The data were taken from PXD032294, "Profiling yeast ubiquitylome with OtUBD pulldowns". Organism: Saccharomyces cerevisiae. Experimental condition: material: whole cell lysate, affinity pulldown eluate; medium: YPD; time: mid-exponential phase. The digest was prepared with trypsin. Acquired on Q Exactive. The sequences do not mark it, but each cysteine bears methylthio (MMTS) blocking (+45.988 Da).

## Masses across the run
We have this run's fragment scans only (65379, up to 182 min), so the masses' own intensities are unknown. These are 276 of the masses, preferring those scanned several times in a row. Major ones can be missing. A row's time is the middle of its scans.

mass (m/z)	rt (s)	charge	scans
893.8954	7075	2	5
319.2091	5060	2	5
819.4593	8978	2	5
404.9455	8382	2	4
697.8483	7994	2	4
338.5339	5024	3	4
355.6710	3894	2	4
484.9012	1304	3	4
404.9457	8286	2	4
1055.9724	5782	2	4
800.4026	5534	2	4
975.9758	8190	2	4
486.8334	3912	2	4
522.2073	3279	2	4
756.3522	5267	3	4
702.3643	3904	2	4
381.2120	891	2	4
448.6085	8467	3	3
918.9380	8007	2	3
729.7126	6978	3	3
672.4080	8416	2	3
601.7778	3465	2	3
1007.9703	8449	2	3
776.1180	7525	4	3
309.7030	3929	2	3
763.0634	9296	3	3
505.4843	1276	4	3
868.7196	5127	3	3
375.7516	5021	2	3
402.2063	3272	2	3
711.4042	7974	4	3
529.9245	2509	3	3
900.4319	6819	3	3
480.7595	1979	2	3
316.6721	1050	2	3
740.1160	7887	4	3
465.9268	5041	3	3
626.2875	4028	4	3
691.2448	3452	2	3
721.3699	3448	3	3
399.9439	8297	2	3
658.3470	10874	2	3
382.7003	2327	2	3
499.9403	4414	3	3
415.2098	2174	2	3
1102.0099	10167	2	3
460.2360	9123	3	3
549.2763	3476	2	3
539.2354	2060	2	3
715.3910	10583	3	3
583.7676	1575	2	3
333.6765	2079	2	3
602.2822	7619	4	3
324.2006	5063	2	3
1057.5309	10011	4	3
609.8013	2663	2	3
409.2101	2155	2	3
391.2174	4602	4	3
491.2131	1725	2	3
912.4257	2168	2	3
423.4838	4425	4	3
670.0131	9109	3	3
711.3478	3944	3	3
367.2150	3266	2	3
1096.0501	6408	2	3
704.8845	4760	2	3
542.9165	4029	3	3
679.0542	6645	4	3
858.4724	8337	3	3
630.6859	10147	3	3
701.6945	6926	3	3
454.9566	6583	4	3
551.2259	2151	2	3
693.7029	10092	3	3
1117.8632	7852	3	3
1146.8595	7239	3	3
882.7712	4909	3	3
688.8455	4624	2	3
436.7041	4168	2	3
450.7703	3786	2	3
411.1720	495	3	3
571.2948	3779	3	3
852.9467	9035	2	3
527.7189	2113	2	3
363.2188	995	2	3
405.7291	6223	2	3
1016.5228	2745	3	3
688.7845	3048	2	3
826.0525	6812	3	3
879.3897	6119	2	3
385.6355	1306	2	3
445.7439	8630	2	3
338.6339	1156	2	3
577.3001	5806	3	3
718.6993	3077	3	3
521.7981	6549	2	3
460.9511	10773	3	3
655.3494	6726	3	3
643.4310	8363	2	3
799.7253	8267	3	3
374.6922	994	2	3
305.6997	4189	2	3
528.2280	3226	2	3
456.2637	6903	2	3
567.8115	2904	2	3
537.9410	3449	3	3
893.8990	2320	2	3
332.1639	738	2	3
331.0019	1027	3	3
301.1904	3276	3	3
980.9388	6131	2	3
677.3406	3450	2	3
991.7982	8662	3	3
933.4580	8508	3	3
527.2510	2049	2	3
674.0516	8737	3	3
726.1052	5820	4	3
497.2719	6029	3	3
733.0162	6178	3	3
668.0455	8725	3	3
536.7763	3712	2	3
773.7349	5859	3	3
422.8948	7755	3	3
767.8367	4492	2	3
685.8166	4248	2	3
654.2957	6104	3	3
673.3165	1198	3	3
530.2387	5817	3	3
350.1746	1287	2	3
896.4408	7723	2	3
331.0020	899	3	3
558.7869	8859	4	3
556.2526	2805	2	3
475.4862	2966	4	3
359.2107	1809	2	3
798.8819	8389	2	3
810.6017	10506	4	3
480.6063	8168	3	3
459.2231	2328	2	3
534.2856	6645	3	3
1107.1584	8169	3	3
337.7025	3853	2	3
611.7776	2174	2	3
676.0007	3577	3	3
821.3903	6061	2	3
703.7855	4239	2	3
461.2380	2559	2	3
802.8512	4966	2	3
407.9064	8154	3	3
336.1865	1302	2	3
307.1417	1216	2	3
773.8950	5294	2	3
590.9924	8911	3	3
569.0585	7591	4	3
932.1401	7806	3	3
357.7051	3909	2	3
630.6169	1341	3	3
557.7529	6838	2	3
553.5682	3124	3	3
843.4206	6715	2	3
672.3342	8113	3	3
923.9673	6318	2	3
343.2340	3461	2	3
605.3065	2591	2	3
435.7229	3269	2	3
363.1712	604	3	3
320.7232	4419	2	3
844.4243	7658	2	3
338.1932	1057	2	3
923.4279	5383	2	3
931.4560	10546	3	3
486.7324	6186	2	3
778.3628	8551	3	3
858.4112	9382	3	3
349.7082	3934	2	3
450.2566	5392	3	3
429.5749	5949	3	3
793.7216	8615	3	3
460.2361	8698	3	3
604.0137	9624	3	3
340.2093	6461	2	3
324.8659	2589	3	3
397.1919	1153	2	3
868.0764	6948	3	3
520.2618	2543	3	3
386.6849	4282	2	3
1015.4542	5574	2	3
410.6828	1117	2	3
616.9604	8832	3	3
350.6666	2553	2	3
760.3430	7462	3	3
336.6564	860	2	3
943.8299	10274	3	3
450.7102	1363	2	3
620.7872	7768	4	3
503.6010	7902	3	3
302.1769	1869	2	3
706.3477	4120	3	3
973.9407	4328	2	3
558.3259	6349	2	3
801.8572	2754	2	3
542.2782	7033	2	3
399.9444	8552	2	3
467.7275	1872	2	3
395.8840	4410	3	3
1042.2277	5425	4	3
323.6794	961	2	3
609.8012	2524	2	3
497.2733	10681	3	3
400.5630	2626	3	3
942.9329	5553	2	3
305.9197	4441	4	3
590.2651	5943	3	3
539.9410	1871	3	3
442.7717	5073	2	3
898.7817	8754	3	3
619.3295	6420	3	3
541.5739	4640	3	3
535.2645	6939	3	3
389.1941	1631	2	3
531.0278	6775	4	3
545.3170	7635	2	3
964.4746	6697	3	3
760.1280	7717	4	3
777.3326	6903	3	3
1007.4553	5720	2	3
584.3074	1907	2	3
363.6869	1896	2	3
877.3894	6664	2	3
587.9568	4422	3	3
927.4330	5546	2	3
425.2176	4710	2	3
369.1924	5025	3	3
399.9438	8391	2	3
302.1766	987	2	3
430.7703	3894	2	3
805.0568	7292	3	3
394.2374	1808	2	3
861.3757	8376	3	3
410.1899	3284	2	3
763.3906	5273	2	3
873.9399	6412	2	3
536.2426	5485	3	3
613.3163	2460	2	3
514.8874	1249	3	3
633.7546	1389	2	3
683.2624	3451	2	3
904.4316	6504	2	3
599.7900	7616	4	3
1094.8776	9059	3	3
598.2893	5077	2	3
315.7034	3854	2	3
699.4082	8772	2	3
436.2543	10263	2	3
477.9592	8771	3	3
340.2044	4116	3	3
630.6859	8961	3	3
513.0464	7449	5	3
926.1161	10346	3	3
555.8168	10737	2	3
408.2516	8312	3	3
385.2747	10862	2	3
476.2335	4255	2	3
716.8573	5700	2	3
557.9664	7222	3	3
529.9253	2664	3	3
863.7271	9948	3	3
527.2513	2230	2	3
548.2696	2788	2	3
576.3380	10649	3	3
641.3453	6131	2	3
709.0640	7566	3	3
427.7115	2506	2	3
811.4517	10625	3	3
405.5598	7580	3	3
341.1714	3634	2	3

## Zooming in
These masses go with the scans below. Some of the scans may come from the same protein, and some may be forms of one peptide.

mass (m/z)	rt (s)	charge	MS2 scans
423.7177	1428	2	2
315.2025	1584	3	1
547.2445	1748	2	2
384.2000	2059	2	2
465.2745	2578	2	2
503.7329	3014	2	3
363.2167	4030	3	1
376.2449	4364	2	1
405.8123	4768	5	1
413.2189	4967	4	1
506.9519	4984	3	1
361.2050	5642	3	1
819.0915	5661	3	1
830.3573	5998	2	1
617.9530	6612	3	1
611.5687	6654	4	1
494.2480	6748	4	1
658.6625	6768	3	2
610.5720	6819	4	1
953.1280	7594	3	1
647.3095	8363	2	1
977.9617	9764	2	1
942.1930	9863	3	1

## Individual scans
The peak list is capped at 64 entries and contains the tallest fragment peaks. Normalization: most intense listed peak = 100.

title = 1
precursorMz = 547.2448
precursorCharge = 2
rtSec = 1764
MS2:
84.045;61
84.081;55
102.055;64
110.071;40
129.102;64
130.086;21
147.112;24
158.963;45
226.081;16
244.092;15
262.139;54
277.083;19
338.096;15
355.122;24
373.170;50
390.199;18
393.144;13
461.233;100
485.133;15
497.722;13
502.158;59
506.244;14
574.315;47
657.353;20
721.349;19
Assignment: ENEM(+15.99)LAQDK - 99%
From: Heat shock protein homolog SSE1 (SSE1, P32589)
Assigned peaks: 147.112 is y1, 262.139 is y2, 390.199 is y3, 461.233 is y4, 574.315 is y5, 721.349 is y6, 244.092 is b2, 129.102 is y1-H2O, 130.086 is y1-NH3, 373.170 is y3-NH3, 657.353 is y6-CH4SO, 226.081 is b2-H2O, 355.122 is b3-H2O, 502.158 is b4-H2O, 102.055 is a1, 277.083 is int. EM(+15.99), 84.045 is E-H2O immonium, 84.081 is K-NH3 immonium

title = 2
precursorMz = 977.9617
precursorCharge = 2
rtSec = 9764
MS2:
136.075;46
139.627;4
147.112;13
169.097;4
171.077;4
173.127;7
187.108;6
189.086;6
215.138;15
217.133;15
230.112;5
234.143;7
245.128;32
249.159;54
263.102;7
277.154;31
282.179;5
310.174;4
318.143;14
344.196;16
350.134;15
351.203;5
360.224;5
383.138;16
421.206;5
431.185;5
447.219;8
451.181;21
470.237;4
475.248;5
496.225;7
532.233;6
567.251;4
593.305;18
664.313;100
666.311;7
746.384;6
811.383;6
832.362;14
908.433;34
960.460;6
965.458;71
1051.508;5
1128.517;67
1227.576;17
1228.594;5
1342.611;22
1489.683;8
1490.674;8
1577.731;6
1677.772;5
Assignment: YLTSFDVYGPFPALCSK with an M+1 precursor - 99%
From: Rab proteins geranylgeranyltransferase component A (MRS6, P32864)
Assigned peaks: 147.112 is y1, 234.143 is y2, 383.138 is y3, 496.225 is y4, 664.313 is y6, 811.383 is y7, 908.433 is y8, 965.458 is y9, 1128.517 is y10, 1227.576 is y11, 1342.611 is y12, 1489.683 is y13, 1677.772 is y15, 277.154 is b2, 447.219 is b4-H2O, 249.159 is a2, 169.097 is int. PA, 171.077 is int. TS-H2O, 189.086 is int. TS, 215.138 is int. LT, 217.133 is int. PF-CO, 245.128 is int. PF, 263.102 is int. FD, 282.179 is int. PAL, 318.143 is int. YGP, 350.134 is int. SFD, 451.181 is int. TSFD, 136.075 is Y immonium, 1490.674 is y13 iso1

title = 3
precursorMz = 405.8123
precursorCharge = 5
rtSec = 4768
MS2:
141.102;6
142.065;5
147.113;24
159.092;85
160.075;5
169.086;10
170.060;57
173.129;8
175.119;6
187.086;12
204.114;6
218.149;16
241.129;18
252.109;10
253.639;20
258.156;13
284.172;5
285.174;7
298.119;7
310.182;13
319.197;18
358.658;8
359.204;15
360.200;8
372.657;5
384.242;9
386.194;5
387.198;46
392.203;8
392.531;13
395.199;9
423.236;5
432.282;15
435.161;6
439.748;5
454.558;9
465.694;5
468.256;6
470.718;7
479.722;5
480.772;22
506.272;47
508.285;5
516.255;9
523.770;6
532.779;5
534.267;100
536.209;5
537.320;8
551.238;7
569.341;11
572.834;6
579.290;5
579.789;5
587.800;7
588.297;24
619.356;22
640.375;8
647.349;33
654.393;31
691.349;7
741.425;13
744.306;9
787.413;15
Assignment: TREFLWQEGHTAHLTAK - 99%
From: Putative proline--tRNA ligase YHR020W (YHR020W, P38708)
Assigned peaks: 147.113 is y1, 218.149 is y2, 319.197 is y3, 432.282 is y4, 569.341 is y5, 285.174 is y5^2, 640.375 is y6, 741.425 is y7, 439.748 is y8^2, 468.256 is y9^2, 532.779 is y10^2, 258.156 is b2, 387.198 is b3, 534.267 is b4, 647.349 is b5, 523.770 is y10-H2O^2, 587.800 is y11-H2O^2, 588.297 is y11-NH3^2, 241.129 is b2-NH3, 516.255 is b4-H2O, 359.204 is a3, 506.272 is a4, 619.356 is a5, 423.236 is int. TAHL, 159.092 is W immonium

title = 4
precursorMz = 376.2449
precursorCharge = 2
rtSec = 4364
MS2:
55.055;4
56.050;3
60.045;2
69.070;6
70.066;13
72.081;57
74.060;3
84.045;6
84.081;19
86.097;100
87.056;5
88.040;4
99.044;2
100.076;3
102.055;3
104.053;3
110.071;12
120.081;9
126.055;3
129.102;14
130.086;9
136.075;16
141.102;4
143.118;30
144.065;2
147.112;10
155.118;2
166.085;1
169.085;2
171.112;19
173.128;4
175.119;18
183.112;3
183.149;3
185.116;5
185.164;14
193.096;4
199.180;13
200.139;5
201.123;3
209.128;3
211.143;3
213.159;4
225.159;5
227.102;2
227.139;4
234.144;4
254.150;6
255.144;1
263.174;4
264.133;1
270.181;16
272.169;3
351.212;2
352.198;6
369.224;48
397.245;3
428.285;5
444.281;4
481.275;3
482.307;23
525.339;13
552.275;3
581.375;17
Assignment: GLVIPPR - 99%
From: Putative proline--tRNA ligase YHR020W (YHR020W, P38708)
Assigned peaks: 175.119 is y1, 272.169 is y2, 369.224 is y3, 482.307 is y4, 581.375 is y5, 171.112 is b2, 270.181 is b3, 255.144 is y2-NH3, 351.212 is y3-H2O, 352.198 is y3-NH3, 143.118 is a2, 183.149 is int. IP-CO, 185.164 is int. LV-CO, 211.143 is int. IP, 213.159 is int. LV, 70.066 is P immonium, 72.081 is V immonium, 86.097 is L/I immonium

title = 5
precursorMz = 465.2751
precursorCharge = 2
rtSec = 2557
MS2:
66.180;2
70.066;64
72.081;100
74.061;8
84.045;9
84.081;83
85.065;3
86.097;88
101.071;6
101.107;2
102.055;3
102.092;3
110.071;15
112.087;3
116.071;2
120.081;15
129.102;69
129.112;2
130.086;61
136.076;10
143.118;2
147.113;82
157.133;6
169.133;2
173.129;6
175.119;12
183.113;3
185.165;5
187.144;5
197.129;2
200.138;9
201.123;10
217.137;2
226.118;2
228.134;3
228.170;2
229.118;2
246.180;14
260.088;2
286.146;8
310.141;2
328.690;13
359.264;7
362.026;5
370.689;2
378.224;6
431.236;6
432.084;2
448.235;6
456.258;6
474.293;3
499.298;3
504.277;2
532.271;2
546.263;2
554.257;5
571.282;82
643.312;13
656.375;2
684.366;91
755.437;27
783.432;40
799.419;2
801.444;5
Assignment: LARDDLVK - 98%
From: Putative proline--tRNA ligase YHR020W (YHR020W, P38708)
Assigned peaks: 147.113 is y1, 246.180 is y2, 359.264 is y3, 474.293 is y4, 456.258 is b4, 571.282 is b5, 286.146 is b5^2, 684.366 is b6, 783.432 is b7, 129.102 is y1-H2O, 130.086 is y1-NH3, 228.170 is y2-H2O, 554.257 is b5-NH3, 157.133 is a2, 656.375 is a6, 755.437 is a7, 201.123 is int. DL-CO, 229.118 is int. DL, 72.081 is V immonium, 84.081 is K-NH3 immonium, 86.097 is L/I immonium, 101.107 is K immonium, 112.087 is R-NH3 immonium, 129.112 is R immonium

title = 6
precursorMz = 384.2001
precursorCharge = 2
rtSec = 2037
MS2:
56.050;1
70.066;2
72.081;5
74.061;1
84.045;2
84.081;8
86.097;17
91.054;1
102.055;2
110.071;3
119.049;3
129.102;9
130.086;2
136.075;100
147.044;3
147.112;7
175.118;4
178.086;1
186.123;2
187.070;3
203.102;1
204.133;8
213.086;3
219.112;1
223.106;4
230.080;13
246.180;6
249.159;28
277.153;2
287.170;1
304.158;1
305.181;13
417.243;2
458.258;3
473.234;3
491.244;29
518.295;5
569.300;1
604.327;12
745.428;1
Assignment: YLGETGK - 99%
From: Heat shock protein homolog SSE1 (SSE1, P32589)
Assigned peaks: 147.112 is y1, 204.133 is y2, 305.181 is y3, 491.244 is y5, 604.327 is y6, 277.153 is b2, 129.102 is y1-H2O, 130.086 is y1-NH3, 186.123 is y2-H2O, 287.170 is y3-H2O, 473.234 is y5-H2O, 249.159 is a2, 187.070 is int. GE, 74.061 is T immonium, 84.045 is E-H2O immonium, 84.081 is K-NH3 immonium, 86.097 is L/I immonium, 102.055 is E immonium, 136.075 is Y immonium

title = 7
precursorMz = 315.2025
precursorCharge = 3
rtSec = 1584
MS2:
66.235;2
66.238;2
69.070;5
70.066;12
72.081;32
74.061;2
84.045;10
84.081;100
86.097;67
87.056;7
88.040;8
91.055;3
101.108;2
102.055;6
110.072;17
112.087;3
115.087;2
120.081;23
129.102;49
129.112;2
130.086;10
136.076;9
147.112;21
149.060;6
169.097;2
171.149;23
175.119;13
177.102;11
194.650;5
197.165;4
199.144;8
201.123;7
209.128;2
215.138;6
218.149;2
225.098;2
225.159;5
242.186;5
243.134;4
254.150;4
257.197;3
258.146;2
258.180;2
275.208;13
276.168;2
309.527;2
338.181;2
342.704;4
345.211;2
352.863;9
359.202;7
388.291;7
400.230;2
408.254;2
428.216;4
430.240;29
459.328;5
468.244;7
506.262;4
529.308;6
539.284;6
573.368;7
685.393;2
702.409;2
Assignment: KLENAIKK - 99%
From: Mannan polymerase complexes subunit MNN9 (MNN9, P39107)
Assigned peaks: 147.112 is y1, 74.061 is y1^2, 275.208 is y2, 388.291 is y3, 194.650 is y3^2, 459.328 is y4, 573.368 is y5, 702.409 is y6, 408.254 is y7^2, 242.186 is b2, 129.102 is y1-H2O, 130.086 is y1-NH3, 257.197 is y2-H2O, 258.180 is y2-NH3, 685.393 is y6-NH3, 342.704 is y6-H2O^2, 225.159 is b2-NH3, 468.244 is b4-NH3, 539.284 is b5-NH3, 101.108 is a1, 309.527 is precursor-NH3^3, 428.216 is int. LENA, 84.045 is E-H2O immonium, 84.081 is K-NH3 immonium, 86.097 is L/I immonium, 87.056 is N immonium, 102.055 is E immonium

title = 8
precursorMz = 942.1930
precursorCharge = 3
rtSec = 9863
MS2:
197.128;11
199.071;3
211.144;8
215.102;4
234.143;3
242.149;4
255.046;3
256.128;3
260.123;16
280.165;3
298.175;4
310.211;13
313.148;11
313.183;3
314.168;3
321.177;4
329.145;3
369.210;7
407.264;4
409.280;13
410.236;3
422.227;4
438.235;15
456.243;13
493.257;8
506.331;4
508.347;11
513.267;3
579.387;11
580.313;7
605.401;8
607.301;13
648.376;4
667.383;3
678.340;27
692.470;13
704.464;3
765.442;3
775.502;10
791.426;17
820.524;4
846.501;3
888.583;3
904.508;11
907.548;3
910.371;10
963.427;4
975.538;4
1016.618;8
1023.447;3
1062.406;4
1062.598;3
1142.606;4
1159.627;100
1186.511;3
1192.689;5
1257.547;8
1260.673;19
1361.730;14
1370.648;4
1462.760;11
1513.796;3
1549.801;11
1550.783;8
Assignment: SATPVPIVVVALQSTTTPSALIANATSSK - 99%
From: Putative proline--tRNA ligase YHR020W (YHR020W, P38708)
Assigned peaks: 234.143 is y2, 321.177 is y3, 422.227 is y4, 493.257 is y5, 607.301 is y6, 678.340 is y7, 791.426 is y8, 904.508 is y9, 975.538 is y10, 1062.598 is y11, 1159.627 is y12, 580.313 is y12^2, 1260.673 is y13, 1361.730 is y14, 1462.760 is y15, 1549.801 is y16, 260.123 is b3, 456.243 is b5, 765.442 is b8, 1142.606 is y12-NH3, 438.235 is b5-H2O, 648.376 is b7-H2O, 846.501 is b9-H2O, 1016.618 is b11-H2O, 197.128 is int. PV, 211.144 is int. PI, 242.149 is int. LQ, 256.128 is int. PSA, 280.165 is int. TPV-H2O, 298.175 is int. TPV, 310.211 is int. VPI, 369.210 is int. ATPV, 407.264 is int. PVPI, 409.280 is int. VPIV, 506.331 is int. PVPIV, 508.347 is int. PIVVV, 579.387 is int. PIVVVA, 605.401 is int. PVPIVV

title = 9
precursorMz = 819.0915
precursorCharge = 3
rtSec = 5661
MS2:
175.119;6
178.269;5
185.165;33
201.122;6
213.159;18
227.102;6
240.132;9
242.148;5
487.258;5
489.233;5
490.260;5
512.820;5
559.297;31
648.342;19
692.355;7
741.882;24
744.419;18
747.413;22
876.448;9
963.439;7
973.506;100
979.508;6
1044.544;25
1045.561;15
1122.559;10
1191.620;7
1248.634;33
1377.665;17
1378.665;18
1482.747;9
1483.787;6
Assignment: VLEKEKDHVEGFAPEVAW(+15.99)VTR - 70%
From: Putative proline--tRNA ligase YHR020W (YHR020W, P38708), if the peptide is right
Assigned peaks: 175.119 is y1, 648.342 is y5, 747.413 is y6, 876.448 is y7, 973.506 is y8, 487.258 is y8^2, 1044.544 is y9, 1191.620 is y10, 1248.634 is y11, 1377.665 is y12, 213.159 is b2, 979.508 is b8, 490.260 is b8^2, 1482.747 is b13, 741.882 is b13^2, 559.297 is y4-H2O, 185.165 is a2, 201.122 is int. VT, 227.102 is int. PE, 1378.665 is y12 iso1

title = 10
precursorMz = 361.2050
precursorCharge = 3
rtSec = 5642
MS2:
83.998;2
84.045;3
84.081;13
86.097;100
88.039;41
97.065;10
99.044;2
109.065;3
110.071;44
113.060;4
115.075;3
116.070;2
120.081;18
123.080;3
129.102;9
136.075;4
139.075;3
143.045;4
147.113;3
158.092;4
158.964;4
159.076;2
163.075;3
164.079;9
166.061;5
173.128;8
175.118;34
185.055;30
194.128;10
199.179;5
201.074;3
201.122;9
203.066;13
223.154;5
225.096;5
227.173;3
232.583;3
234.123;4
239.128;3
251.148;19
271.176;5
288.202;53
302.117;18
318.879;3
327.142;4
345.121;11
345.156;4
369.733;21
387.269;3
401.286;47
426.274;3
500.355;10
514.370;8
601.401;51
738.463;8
Assignment: DDLHSILIR - 99%
From: Transcription factor SKN7 (SKN7, P38889)
Assigned peaks: 175.118 is y1, 288.202 is y2, 401.286 is y3, 514.370 is y4, 601.401 is y5, 738.463 is y6, 369.733 is y6^2, 426.274 is y7^2, 158.092 is y1-NH3, 271.176 is y2-NH3, 88.039 is a1, 203.066 is a2, 173.128 is int. SI-CO, 199.179 is int. IL-CO, 201.122 is int. SI, 223.154 is int. LH-CO, 225.096 is int. HS, 227.173 is int. IL, 251.148 is int. LH, 86.097 is L/I immonium, 110.071 is H immonium

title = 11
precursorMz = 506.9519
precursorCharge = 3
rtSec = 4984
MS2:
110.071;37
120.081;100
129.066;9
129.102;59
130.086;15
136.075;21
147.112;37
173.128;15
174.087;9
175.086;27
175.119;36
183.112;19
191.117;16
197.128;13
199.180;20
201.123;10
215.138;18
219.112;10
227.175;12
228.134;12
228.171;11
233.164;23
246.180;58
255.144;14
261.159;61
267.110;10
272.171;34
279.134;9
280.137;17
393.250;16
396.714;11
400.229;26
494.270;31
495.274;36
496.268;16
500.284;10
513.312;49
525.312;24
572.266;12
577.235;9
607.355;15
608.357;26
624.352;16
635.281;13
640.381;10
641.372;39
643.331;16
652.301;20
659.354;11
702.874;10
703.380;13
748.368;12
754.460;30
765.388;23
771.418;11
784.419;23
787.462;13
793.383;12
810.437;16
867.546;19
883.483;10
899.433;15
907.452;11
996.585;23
Assignment: LNTGHEILQIQPR - 99%
From: Carnitine O-acetyltransferase YAT2 (YAT2, P40017)
Assigned peaks: 175.119 is y1, 272.171 is y2, 400.229 is y3, 513.312 is y4, 641.372 is y5, 754.460 is y6, 867.546 is y7, 996.585 is y8, 703.380 is y12^2, 228.134 is b2, 652.301 is b6, 765.388 is b7, 255.144 is y2-NH3, 635.281 is b6-NH3, 748.368 is b7-NH3, 110.071 is H immonium

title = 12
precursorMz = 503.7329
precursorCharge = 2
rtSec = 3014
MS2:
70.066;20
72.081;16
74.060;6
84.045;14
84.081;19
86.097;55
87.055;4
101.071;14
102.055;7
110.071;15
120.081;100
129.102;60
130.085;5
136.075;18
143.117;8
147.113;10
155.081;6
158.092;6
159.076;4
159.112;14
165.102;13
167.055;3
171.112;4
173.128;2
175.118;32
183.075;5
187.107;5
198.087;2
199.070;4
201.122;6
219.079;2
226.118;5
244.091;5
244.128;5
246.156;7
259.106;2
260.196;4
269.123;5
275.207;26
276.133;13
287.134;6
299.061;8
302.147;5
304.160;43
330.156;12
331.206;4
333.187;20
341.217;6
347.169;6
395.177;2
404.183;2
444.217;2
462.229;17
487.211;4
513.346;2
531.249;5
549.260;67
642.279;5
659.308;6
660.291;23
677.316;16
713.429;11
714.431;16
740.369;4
Assignment: (-17.03)-QAFQSESAR - 99%
From: Putative proline--tRNA ligase YHR020W (YHR020W, P38708)
Assigned peaks: 175.118 is y1, 246.156 is y2, 333.187 is y3, 462.229 is y4, 549.260 is y5, 677.316 is y6, 183.075 is b2, 158.092 is y1-NH3, 444.217 is y4-H2O, 531.249 is y5-H2O, 659.308 is y6-H2O, 660.291 is y6-NH3, 330.156 is y6-H2O^2, 404.183 is y7-NH3^2, 84.045 is a1, 155.081 is a2, 302.147 is a3, 159.076 is int. SA, 276.133 is int. FQ, 347.169 is int. AFQ, 101.071 is Q immonium, 102.055 is E immonium, 120.081 is F immonium

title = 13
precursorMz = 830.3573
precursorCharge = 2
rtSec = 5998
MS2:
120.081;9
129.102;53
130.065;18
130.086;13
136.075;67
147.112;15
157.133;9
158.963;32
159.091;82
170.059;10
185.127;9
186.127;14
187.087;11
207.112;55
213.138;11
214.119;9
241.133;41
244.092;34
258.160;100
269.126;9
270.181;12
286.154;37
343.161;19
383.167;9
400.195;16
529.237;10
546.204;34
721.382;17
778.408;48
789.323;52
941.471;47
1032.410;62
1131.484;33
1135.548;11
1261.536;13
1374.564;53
Assignment: WVNEVNEGSVSCYK - 99%
From: Rab proteins geranylgeranyltransferase component A (MRS6, P32864)
Assigned peaks: 147.112 is y1, 546.204 is y4, 789.323 is y7, 1032.410 is y9, 1131.484 is y10, 1374.564 is y12, 286.154 is b2, 400.195 is b3, 529.237 is b4, 129.102 is y1-H2O, 130.086 is y1-NH3, 383.167 is b3-NH3, 258.160 is a2, 214.119 is int. VN, 244.092 is int. NE, 343.161 is int. VNE, 136.075 is Y immonium, 159.091 is W immonium

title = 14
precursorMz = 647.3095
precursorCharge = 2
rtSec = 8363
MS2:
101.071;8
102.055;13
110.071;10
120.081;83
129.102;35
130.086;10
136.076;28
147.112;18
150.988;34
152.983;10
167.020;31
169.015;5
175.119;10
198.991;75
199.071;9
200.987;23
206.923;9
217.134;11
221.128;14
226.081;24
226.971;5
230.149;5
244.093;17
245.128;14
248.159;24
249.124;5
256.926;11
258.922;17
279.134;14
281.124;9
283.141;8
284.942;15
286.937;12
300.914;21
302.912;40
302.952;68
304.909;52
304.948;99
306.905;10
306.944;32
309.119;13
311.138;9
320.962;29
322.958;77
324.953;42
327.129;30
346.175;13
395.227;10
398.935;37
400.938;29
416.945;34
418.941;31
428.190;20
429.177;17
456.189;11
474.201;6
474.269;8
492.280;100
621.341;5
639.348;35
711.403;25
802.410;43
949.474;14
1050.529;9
Assignment: ENTFYFPFTK - 99%
From: Mannan polymerase complexes subunit MNN9 (MNN9, P39107)
Assigned peaks: 147.112 is y1, 248.159 is y2, 395.227 is y3, 492.280 is y4, 639.348 is y5, 802.410 is y6, 949.474 is y7, 1050.529 is y8, 244.093 is b2, 129.102 is y1-H2O, 130.086 is y1-NH3, 230.149 is y2-H2O, 474.269 is y4-H2O, 621.341 is y5-H2O, 226.081 is b2-H2O, 327.129 is b3-H2O, 474.201 is b4-H2O, 102.055 is a1, 346.175 is int. PFT, 120.081 is F immonium, 136.076 is Y immonium

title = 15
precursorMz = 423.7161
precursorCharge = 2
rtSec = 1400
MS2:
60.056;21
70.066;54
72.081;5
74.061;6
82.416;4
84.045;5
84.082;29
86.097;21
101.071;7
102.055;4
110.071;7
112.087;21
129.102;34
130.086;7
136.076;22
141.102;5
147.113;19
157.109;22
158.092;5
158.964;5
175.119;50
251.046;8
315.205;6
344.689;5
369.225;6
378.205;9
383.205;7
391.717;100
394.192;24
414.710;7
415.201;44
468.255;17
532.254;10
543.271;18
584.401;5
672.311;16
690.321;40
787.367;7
Assignment: RPSMAER - 80%
From: Rab proteins geranylgeranyltransferase component A (MRS6, P32864), if the peptide is right
Assigned peaks: 175.119 is y1, 690.321 is y6, 543.271 is b5, 672.311 is b6, 157.109 is y1-H2O, 158.092 is y1-NH3, 414.710 is precursor-H2O^2, 415.201 is precursor-NH3^2, 70.066 is P immonium, 84.045 is E-H2O immonium, 102.055 is E immonium, 112.087 is R-NH3 immonium

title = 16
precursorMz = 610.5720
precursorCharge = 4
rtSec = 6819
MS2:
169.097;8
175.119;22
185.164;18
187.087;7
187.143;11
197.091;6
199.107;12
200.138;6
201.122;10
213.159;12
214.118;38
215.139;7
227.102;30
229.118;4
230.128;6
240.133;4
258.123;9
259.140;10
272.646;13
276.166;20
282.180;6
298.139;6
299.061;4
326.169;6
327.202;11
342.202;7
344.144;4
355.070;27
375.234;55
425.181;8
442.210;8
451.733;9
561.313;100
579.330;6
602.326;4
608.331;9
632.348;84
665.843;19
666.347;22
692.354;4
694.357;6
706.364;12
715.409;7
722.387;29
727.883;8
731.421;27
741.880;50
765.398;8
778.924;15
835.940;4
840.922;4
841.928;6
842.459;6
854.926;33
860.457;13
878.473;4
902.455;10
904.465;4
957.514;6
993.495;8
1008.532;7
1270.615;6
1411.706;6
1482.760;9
Assignment: VLEKEKDHVEGFAPEVAWVTR - 99%
From: Putative proline--tRNA ligase YHR020W (YHR020W, P38708)
Assigned peaks: 175.119 is y1, 276.166 is y2, 375.234 is y3, 561.313 is y4, 632.348 is y5, 731.421 is y6, 860.457 is y7, 957.514 is y8, 213.159 is b2, 342.202 is b3, 842.459 is b7, 1411.706 is b12, 706.364 is b12^2, 1482.760 is b13, 741.880 is b13^2, 854.926 is b15^2, 904.465 is b16^2, 259.140 is y2-NH3, 272.646 is y4-NH3^2, 185.164 is a2, 169.097 is int. AP, 199.107 is int. PE-CO, 201.122 is int. VT, 227.102 is int. PE, 229.118 is int. VE, 230.128 is int. AW-CO, 258.123 is int. AW, 298.139 is int. APE, 326.169 is int. PEV

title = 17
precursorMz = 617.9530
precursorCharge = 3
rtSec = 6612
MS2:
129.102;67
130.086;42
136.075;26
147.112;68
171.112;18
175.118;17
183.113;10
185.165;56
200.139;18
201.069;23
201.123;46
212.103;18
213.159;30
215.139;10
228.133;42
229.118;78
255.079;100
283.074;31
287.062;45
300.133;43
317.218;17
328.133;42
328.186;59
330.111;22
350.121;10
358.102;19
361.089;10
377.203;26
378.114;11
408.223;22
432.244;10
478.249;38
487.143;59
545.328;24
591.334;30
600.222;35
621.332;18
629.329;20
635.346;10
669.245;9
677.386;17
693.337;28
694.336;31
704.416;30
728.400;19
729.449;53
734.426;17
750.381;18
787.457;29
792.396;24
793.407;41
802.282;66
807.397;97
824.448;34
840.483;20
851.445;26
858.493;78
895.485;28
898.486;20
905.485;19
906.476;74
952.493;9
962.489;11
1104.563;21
Assignment: HCAEISDPTM(+15.99)LLTTEK with an M+1 precursor - 99%
From: Sideroflexin FSF1 (FSF1, Q12029)
Assigned peaks: 147.112 is y1, 377.203 is y3, 478.249 is y4, 591.334 is y5, 704.416 is y6, 851.445 is y7, 952.493 is y8, 287.062 is b2, 358.102 is b3, 487.143 is b4, 600.222 is b5, 802.282 is b7, 129.102 is y1-H2O, 130.086 is y1-NH3, 787.457 is y7-CH4SO, 669.245 is b6-H2O

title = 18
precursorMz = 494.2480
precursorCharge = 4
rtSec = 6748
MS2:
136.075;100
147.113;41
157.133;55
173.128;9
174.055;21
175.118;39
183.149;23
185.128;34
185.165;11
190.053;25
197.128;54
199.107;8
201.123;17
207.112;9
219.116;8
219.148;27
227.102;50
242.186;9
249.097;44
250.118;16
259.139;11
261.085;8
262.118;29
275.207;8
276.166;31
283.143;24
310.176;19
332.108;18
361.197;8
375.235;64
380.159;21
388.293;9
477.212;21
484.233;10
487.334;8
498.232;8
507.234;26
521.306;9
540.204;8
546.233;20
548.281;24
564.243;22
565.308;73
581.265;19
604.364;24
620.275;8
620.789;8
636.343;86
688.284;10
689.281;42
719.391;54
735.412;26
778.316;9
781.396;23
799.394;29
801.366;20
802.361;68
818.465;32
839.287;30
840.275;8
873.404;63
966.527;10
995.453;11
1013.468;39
Assignment: EKDHVEGFAPEVAW(+3.99)VTR - 40%
From: Putative proline--tRNA ligase YHR020W (YHR020W, P38708), if the peptide is right
Assigned peaks: 175.118 is y1, 276.166 is y2, 375.235 is y3, 565.308 is y4, 636.343 is y5, 735.412 is y6, 1013.468 is b9, 507.234 is b9^2, 259.139 is y2-NH3, 548.281 is y4-NH3, 995.453 is b9-H2O, 498.232 is b9-H2O^2

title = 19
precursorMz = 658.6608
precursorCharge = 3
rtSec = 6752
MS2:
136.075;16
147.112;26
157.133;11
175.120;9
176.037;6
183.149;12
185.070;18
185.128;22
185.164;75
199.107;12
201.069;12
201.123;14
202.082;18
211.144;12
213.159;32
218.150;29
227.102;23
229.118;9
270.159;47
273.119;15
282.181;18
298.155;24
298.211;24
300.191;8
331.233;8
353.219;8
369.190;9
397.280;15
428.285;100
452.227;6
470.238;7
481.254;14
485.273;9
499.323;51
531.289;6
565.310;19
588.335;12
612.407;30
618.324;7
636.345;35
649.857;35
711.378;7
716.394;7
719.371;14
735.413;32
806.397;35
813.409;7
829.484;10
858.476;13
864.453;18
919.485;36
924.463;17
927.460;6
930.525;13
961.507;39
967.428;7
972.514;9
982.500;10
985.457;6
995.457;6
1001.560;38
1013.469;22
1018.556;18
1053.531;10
Assignment: EKDHVEGFAPEVAW(+3.99)VTR - 40%
From: Putative proline--tRNA ligase YHR020W (YHR020W, P38708), if the peptide is right
Assigned peaks: 175.120 is y1, 565.310 is y4, 636.345 is y5, 735.413 is y6, 864.453 is y7, 961.507 is y8, 481.254 is y8^2, 1013.469 is b9, 618.324 is y5-H2O, 995.457 is b9-H2O

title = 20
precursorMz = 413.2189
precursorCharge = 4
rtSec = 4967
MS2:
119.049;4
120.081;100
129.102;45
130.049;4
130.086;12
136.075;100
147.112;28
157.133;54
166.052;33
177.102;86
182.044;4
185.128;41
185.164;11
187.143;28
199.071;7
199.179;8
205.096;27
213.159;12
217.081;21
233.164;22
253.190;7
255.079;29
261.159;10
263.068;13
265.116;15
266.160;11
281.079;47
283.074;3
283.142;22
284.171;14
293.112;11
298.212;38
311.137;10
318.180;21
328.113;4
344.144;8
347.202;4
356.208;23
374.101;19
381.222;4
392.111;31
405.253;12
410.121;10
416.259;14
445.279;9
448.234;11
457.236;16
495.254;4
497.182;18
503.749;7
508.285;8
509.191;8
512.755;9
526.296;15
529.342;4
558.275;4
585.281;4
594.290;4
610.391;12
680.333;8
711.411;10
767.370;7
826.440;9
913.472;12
Assignment: AIIFYESN(+0.98)GKLEHK - 99%
From: Alcohol dehydrogenase 2 (ADH2, P00331)
Assigned peaks: 147.112 is y1, 284.171 is y2, 526.296 is y4, 711.411 is y6, 356.208 is y6^2, 826.440 is y7, 913.472 is y8, 457.236 is y8^2, 185.128 is b2, 298.212 is b3, 445.279 is b4, 129.102 is y1-H2O, 130.086 is y1-NH3, 266.160 is y2-H2O, 508.285 is y4-H2O, 347.202 is y6-H2O^2, 448.234 is y8-H2O^2, 512.755 is y9-H2O^2, 594.290 is y10-H2O^2, 157.133 is a2, 199.071 is int. ES-H2O, 217.081 is int. ES, 233.164 is int. IF-CO, 261.159 is int. IF, 265.116 is int. YE-CO, 283.142 is int. FY-CO, 293.112 is int. YE, 311.137 is int. FY, 120.081 is F immonium, 136.075 is Y immonium

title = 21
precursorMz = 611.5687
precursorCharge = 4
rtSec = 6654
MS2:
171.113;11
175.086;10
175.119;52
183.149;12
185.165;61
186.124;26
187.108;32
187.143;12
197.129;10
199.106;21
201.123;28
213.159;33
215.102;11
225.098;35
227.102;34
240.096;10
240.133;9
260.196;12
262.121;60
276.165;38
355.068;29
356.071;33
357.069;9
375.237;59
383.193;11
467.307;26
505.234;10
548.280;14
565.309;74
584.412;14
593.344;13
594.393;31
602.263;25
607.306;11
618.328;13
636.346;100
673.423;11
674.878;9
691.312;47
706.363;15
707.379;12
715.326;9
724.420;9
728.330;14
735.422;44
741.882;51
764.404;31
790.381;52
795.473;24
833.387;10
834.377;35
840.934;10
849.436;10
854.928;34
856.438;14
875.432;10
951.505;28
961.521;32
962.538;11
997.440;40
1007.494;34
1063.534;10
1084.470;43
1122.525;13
Assignment: VLEKEKDHVEGFAPEVAW(+3.99)VTR - 40%
From: Putative proline--tRNA ligase YHR020W (YHR020W, P38708), if the peptide is right
Assigned peaks: 175.119 is y1, 276.165 is y2, 375.237 is y3, 565.309 is y4, 636.346 is y5, 735.422 is y6, 961.521 is y8, 213.159 is b2, 706.363 is b12^2, 741.882 is b13^2, 854.928 is b15^2, 548.280 is y4-NH3, 618.328 is y5-H2O, 185.165 is a2, 607.306 is precursor-NH3^4

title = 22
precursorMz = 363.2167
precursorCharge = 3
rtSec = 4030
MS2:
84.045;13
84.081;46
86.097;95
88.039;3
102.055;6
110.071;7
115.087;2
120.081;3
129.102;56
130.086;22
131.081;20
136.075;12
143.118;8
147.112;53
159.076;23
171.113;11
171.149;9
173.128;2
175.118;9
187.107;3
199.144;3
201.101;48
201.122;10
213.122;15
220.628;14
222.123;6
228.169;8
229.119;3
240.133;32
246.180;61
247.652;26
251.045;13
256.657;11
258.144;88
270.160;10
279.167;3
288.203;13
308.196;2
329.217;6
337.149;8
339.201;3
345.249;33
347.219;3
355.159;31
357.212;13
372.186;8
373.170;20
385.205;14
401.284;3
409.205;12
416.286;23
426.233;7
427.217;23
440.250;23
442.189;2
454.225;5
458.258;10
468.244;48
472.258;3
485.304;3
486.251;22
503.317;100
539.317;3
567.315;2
Assignment: EKDIVSAVVK - 99%
From: Alcohol dehydrogenase 2 (ADH2, P00331)
Assigned peaks: 147.112 is y1, 246.180 is y2, 345.249 is y3, 173.128 is y3^2, 416.286 is y4, 503.317 is y5, 258.144 is b2, 373.170 is b3, 486.251 is b4, 129.102 is y1-H2O, 130.086 is y1-NH3, 228.169 is y2-H2O, 485.304 is y5-H2O, 240.133 is b2-H2O, 355.159 is b3-H2O, 468.244 is b4-H2O, 567.315 is b5-H2O, 102.055 is a1, 458.258 is a4, 357.212 is precursor-H2O^3, 131.081 is int. SA-CO, 143.118 is int. AV-CO, 159.076 is int. SA, 171.113 is int. AV, 171.149 is int. VV-CO, 187.107 is int. VS, 199.144 is int. VV, 201.122 is int. DI-CO, 229.119 is int. DI, 84.045 is E-H2O immonium, 84.081 is K-NH3 immonium, 86.097 is L/I immonium, 88.039 is D immonium

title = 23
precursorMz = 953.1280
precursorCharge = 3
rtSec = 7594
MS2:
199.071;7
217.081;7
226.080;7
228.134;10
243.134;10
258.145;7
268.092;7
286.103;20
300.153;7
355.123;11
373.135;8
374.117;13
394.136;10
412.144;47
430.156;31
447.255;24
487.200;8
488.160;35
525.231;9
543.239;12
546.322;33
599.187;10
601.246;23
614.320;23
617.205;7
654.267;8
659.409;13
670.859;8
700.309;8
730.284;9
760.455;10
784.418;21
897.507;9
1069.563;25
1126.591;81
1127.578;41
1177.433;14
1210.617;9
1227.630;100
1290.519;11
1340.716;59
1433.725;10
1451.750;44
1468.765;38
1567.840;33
Assignment: ESSSGLENDEEIVQLTGN(+0.98)GHTIVNSVK - 95%
From: Rab proteins geranylgeranyltransferase component A (MRS6, P32864)
Assigned peaks: 447.255 is y4, 546.322 is y5, 659.409 is y6, 760.455 is y7, 897.507 is y8, 1069.563 is y10, 1126.591 is y11, 1227.630 is y12, 614.320 is y12^2, 1340.716 is y13, 670.859 is y13^2, 1468.765 is y14, 1567.840 is y15, 784.418 is y15^2, 217.081 is b2, 1177.433 is b11, 1290.519 is b12, 1210.617 is y12-NH3, 1451.750 is y14-NH3, 199.071 is b2-H2O, 286.103 is b3-H2O, 373.135 is b4-H2O, 430.156 is b5-H2O, 543.239 is b6-H2O, 228.134 is int. VQ, 243.134 is int. LE, 258.145 is int. SGL, 300.153 is int. GLE, 374.117 is int. DEE, 487.200 is int. DEEI, 488.160 is int. ENDE

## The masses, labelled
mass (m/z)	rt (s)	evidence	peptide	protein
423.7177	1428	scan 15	RPSMAER (uncertain)	MRS6, if the peptide is right
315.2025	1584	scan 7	KLENAIKK	MNN9
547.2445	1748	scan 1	ENEM(+15.99)LAQDK	SSE1
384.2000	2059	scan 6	YLGETGK	SSE1
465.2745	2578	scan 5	LARDDLVK	YHR020W
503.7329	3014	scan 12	(-17.03)-QAFQSESAR	YHR020W
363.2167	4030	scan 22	EKDIVSAVVK	ADH2
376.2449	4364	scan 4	GLVIPPR	YHR020W
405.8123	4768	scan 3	TREFLWQEGHTAHLTAK	YHR020W
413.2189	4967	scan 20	AIIFYESN(+0.98)GKLEHK	ADH2
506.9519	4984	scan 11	LNTGHEILQIQPR	YAT2
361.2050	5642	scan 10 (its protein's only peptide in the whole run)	DDLHSILIR	SKN7 (rests on one peptide)
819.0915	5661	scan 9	VLEKEKDHVEGFAPEVAW(+15.99)VTR (uncertain)	YHR020W, if the peptide is right
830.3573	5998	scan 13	WVNEVNEGSVSCYK	MRS6
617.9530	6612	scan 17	HCAEISDPTM(+15.99)LLTTEK with an M+1 precursor	FSF1
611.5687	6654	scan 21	VLEKEKDHVEGFAPEVAW(+3.99)VTR (only a guess)	YHR020W, if the peptide is right
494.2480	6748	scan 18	EKDHVEGFAPEVAW(+3.99)VTR (only a guess)	YHR020W, if the peptide is right
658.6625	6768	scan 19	EKDHVEGFAPEVAW(+3.99)VTR (only a guess)	YHR020W, if the peptide is right
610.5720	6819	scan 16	VLEKEKDHVEGFAPEVAWVTR	YHR020W
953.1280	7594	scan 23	ESSSGLENDEEIVQLTGN(+0.98)GHTIVNSVK	MRS6
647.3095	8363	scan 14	ENTFYFPFTK	MNN9
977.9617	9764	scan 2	YLTSFDVYGPFPALCSK with an M+1 precursor	MRS6
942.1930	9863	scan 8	SATPVPIVVVALQSTTTPSALIANATSSK	YHR020W

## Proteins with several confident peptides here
- Scans 1 and 6: 2 peptides of Heat shock protein homolog SSE1 (SSE1, P32589). These scans cover residues 48-54 and 554-562 of its 693 residues.
- Scans 2, 13 and 23: 3 peptides of Rab proteins geranylgeranyltransferase component A (MRS6, P32864). These scans cover residues 96-109, 264-280 and 440-466 of its 603 residues. Scan 15 may belong here too.
- Scans 3, 4, 5, 8, 12 and 16: 6 peptides of Putative proline--tRNA ligase YHR020W (YHR020W, P38708). These scans cover residues 36-64, 68-84, 257-277, 335-351 and 464-470 of its 688 residues. Scans 9, 18, 19 and 21 may belong here too.
- Scans 7 and 14: 2 peptides of Mannan polymerase complexes subunit MNN9 (MNN9, P39107). These scans cover residues 57-66 and 162-169 of its 395 residues.
- Scans 20 and 22: 2 peptides of Alcohol dehydrogenase 2 (ADH2, P00331). These scans cover residues 9-22 and 225-234 of its 348 residues.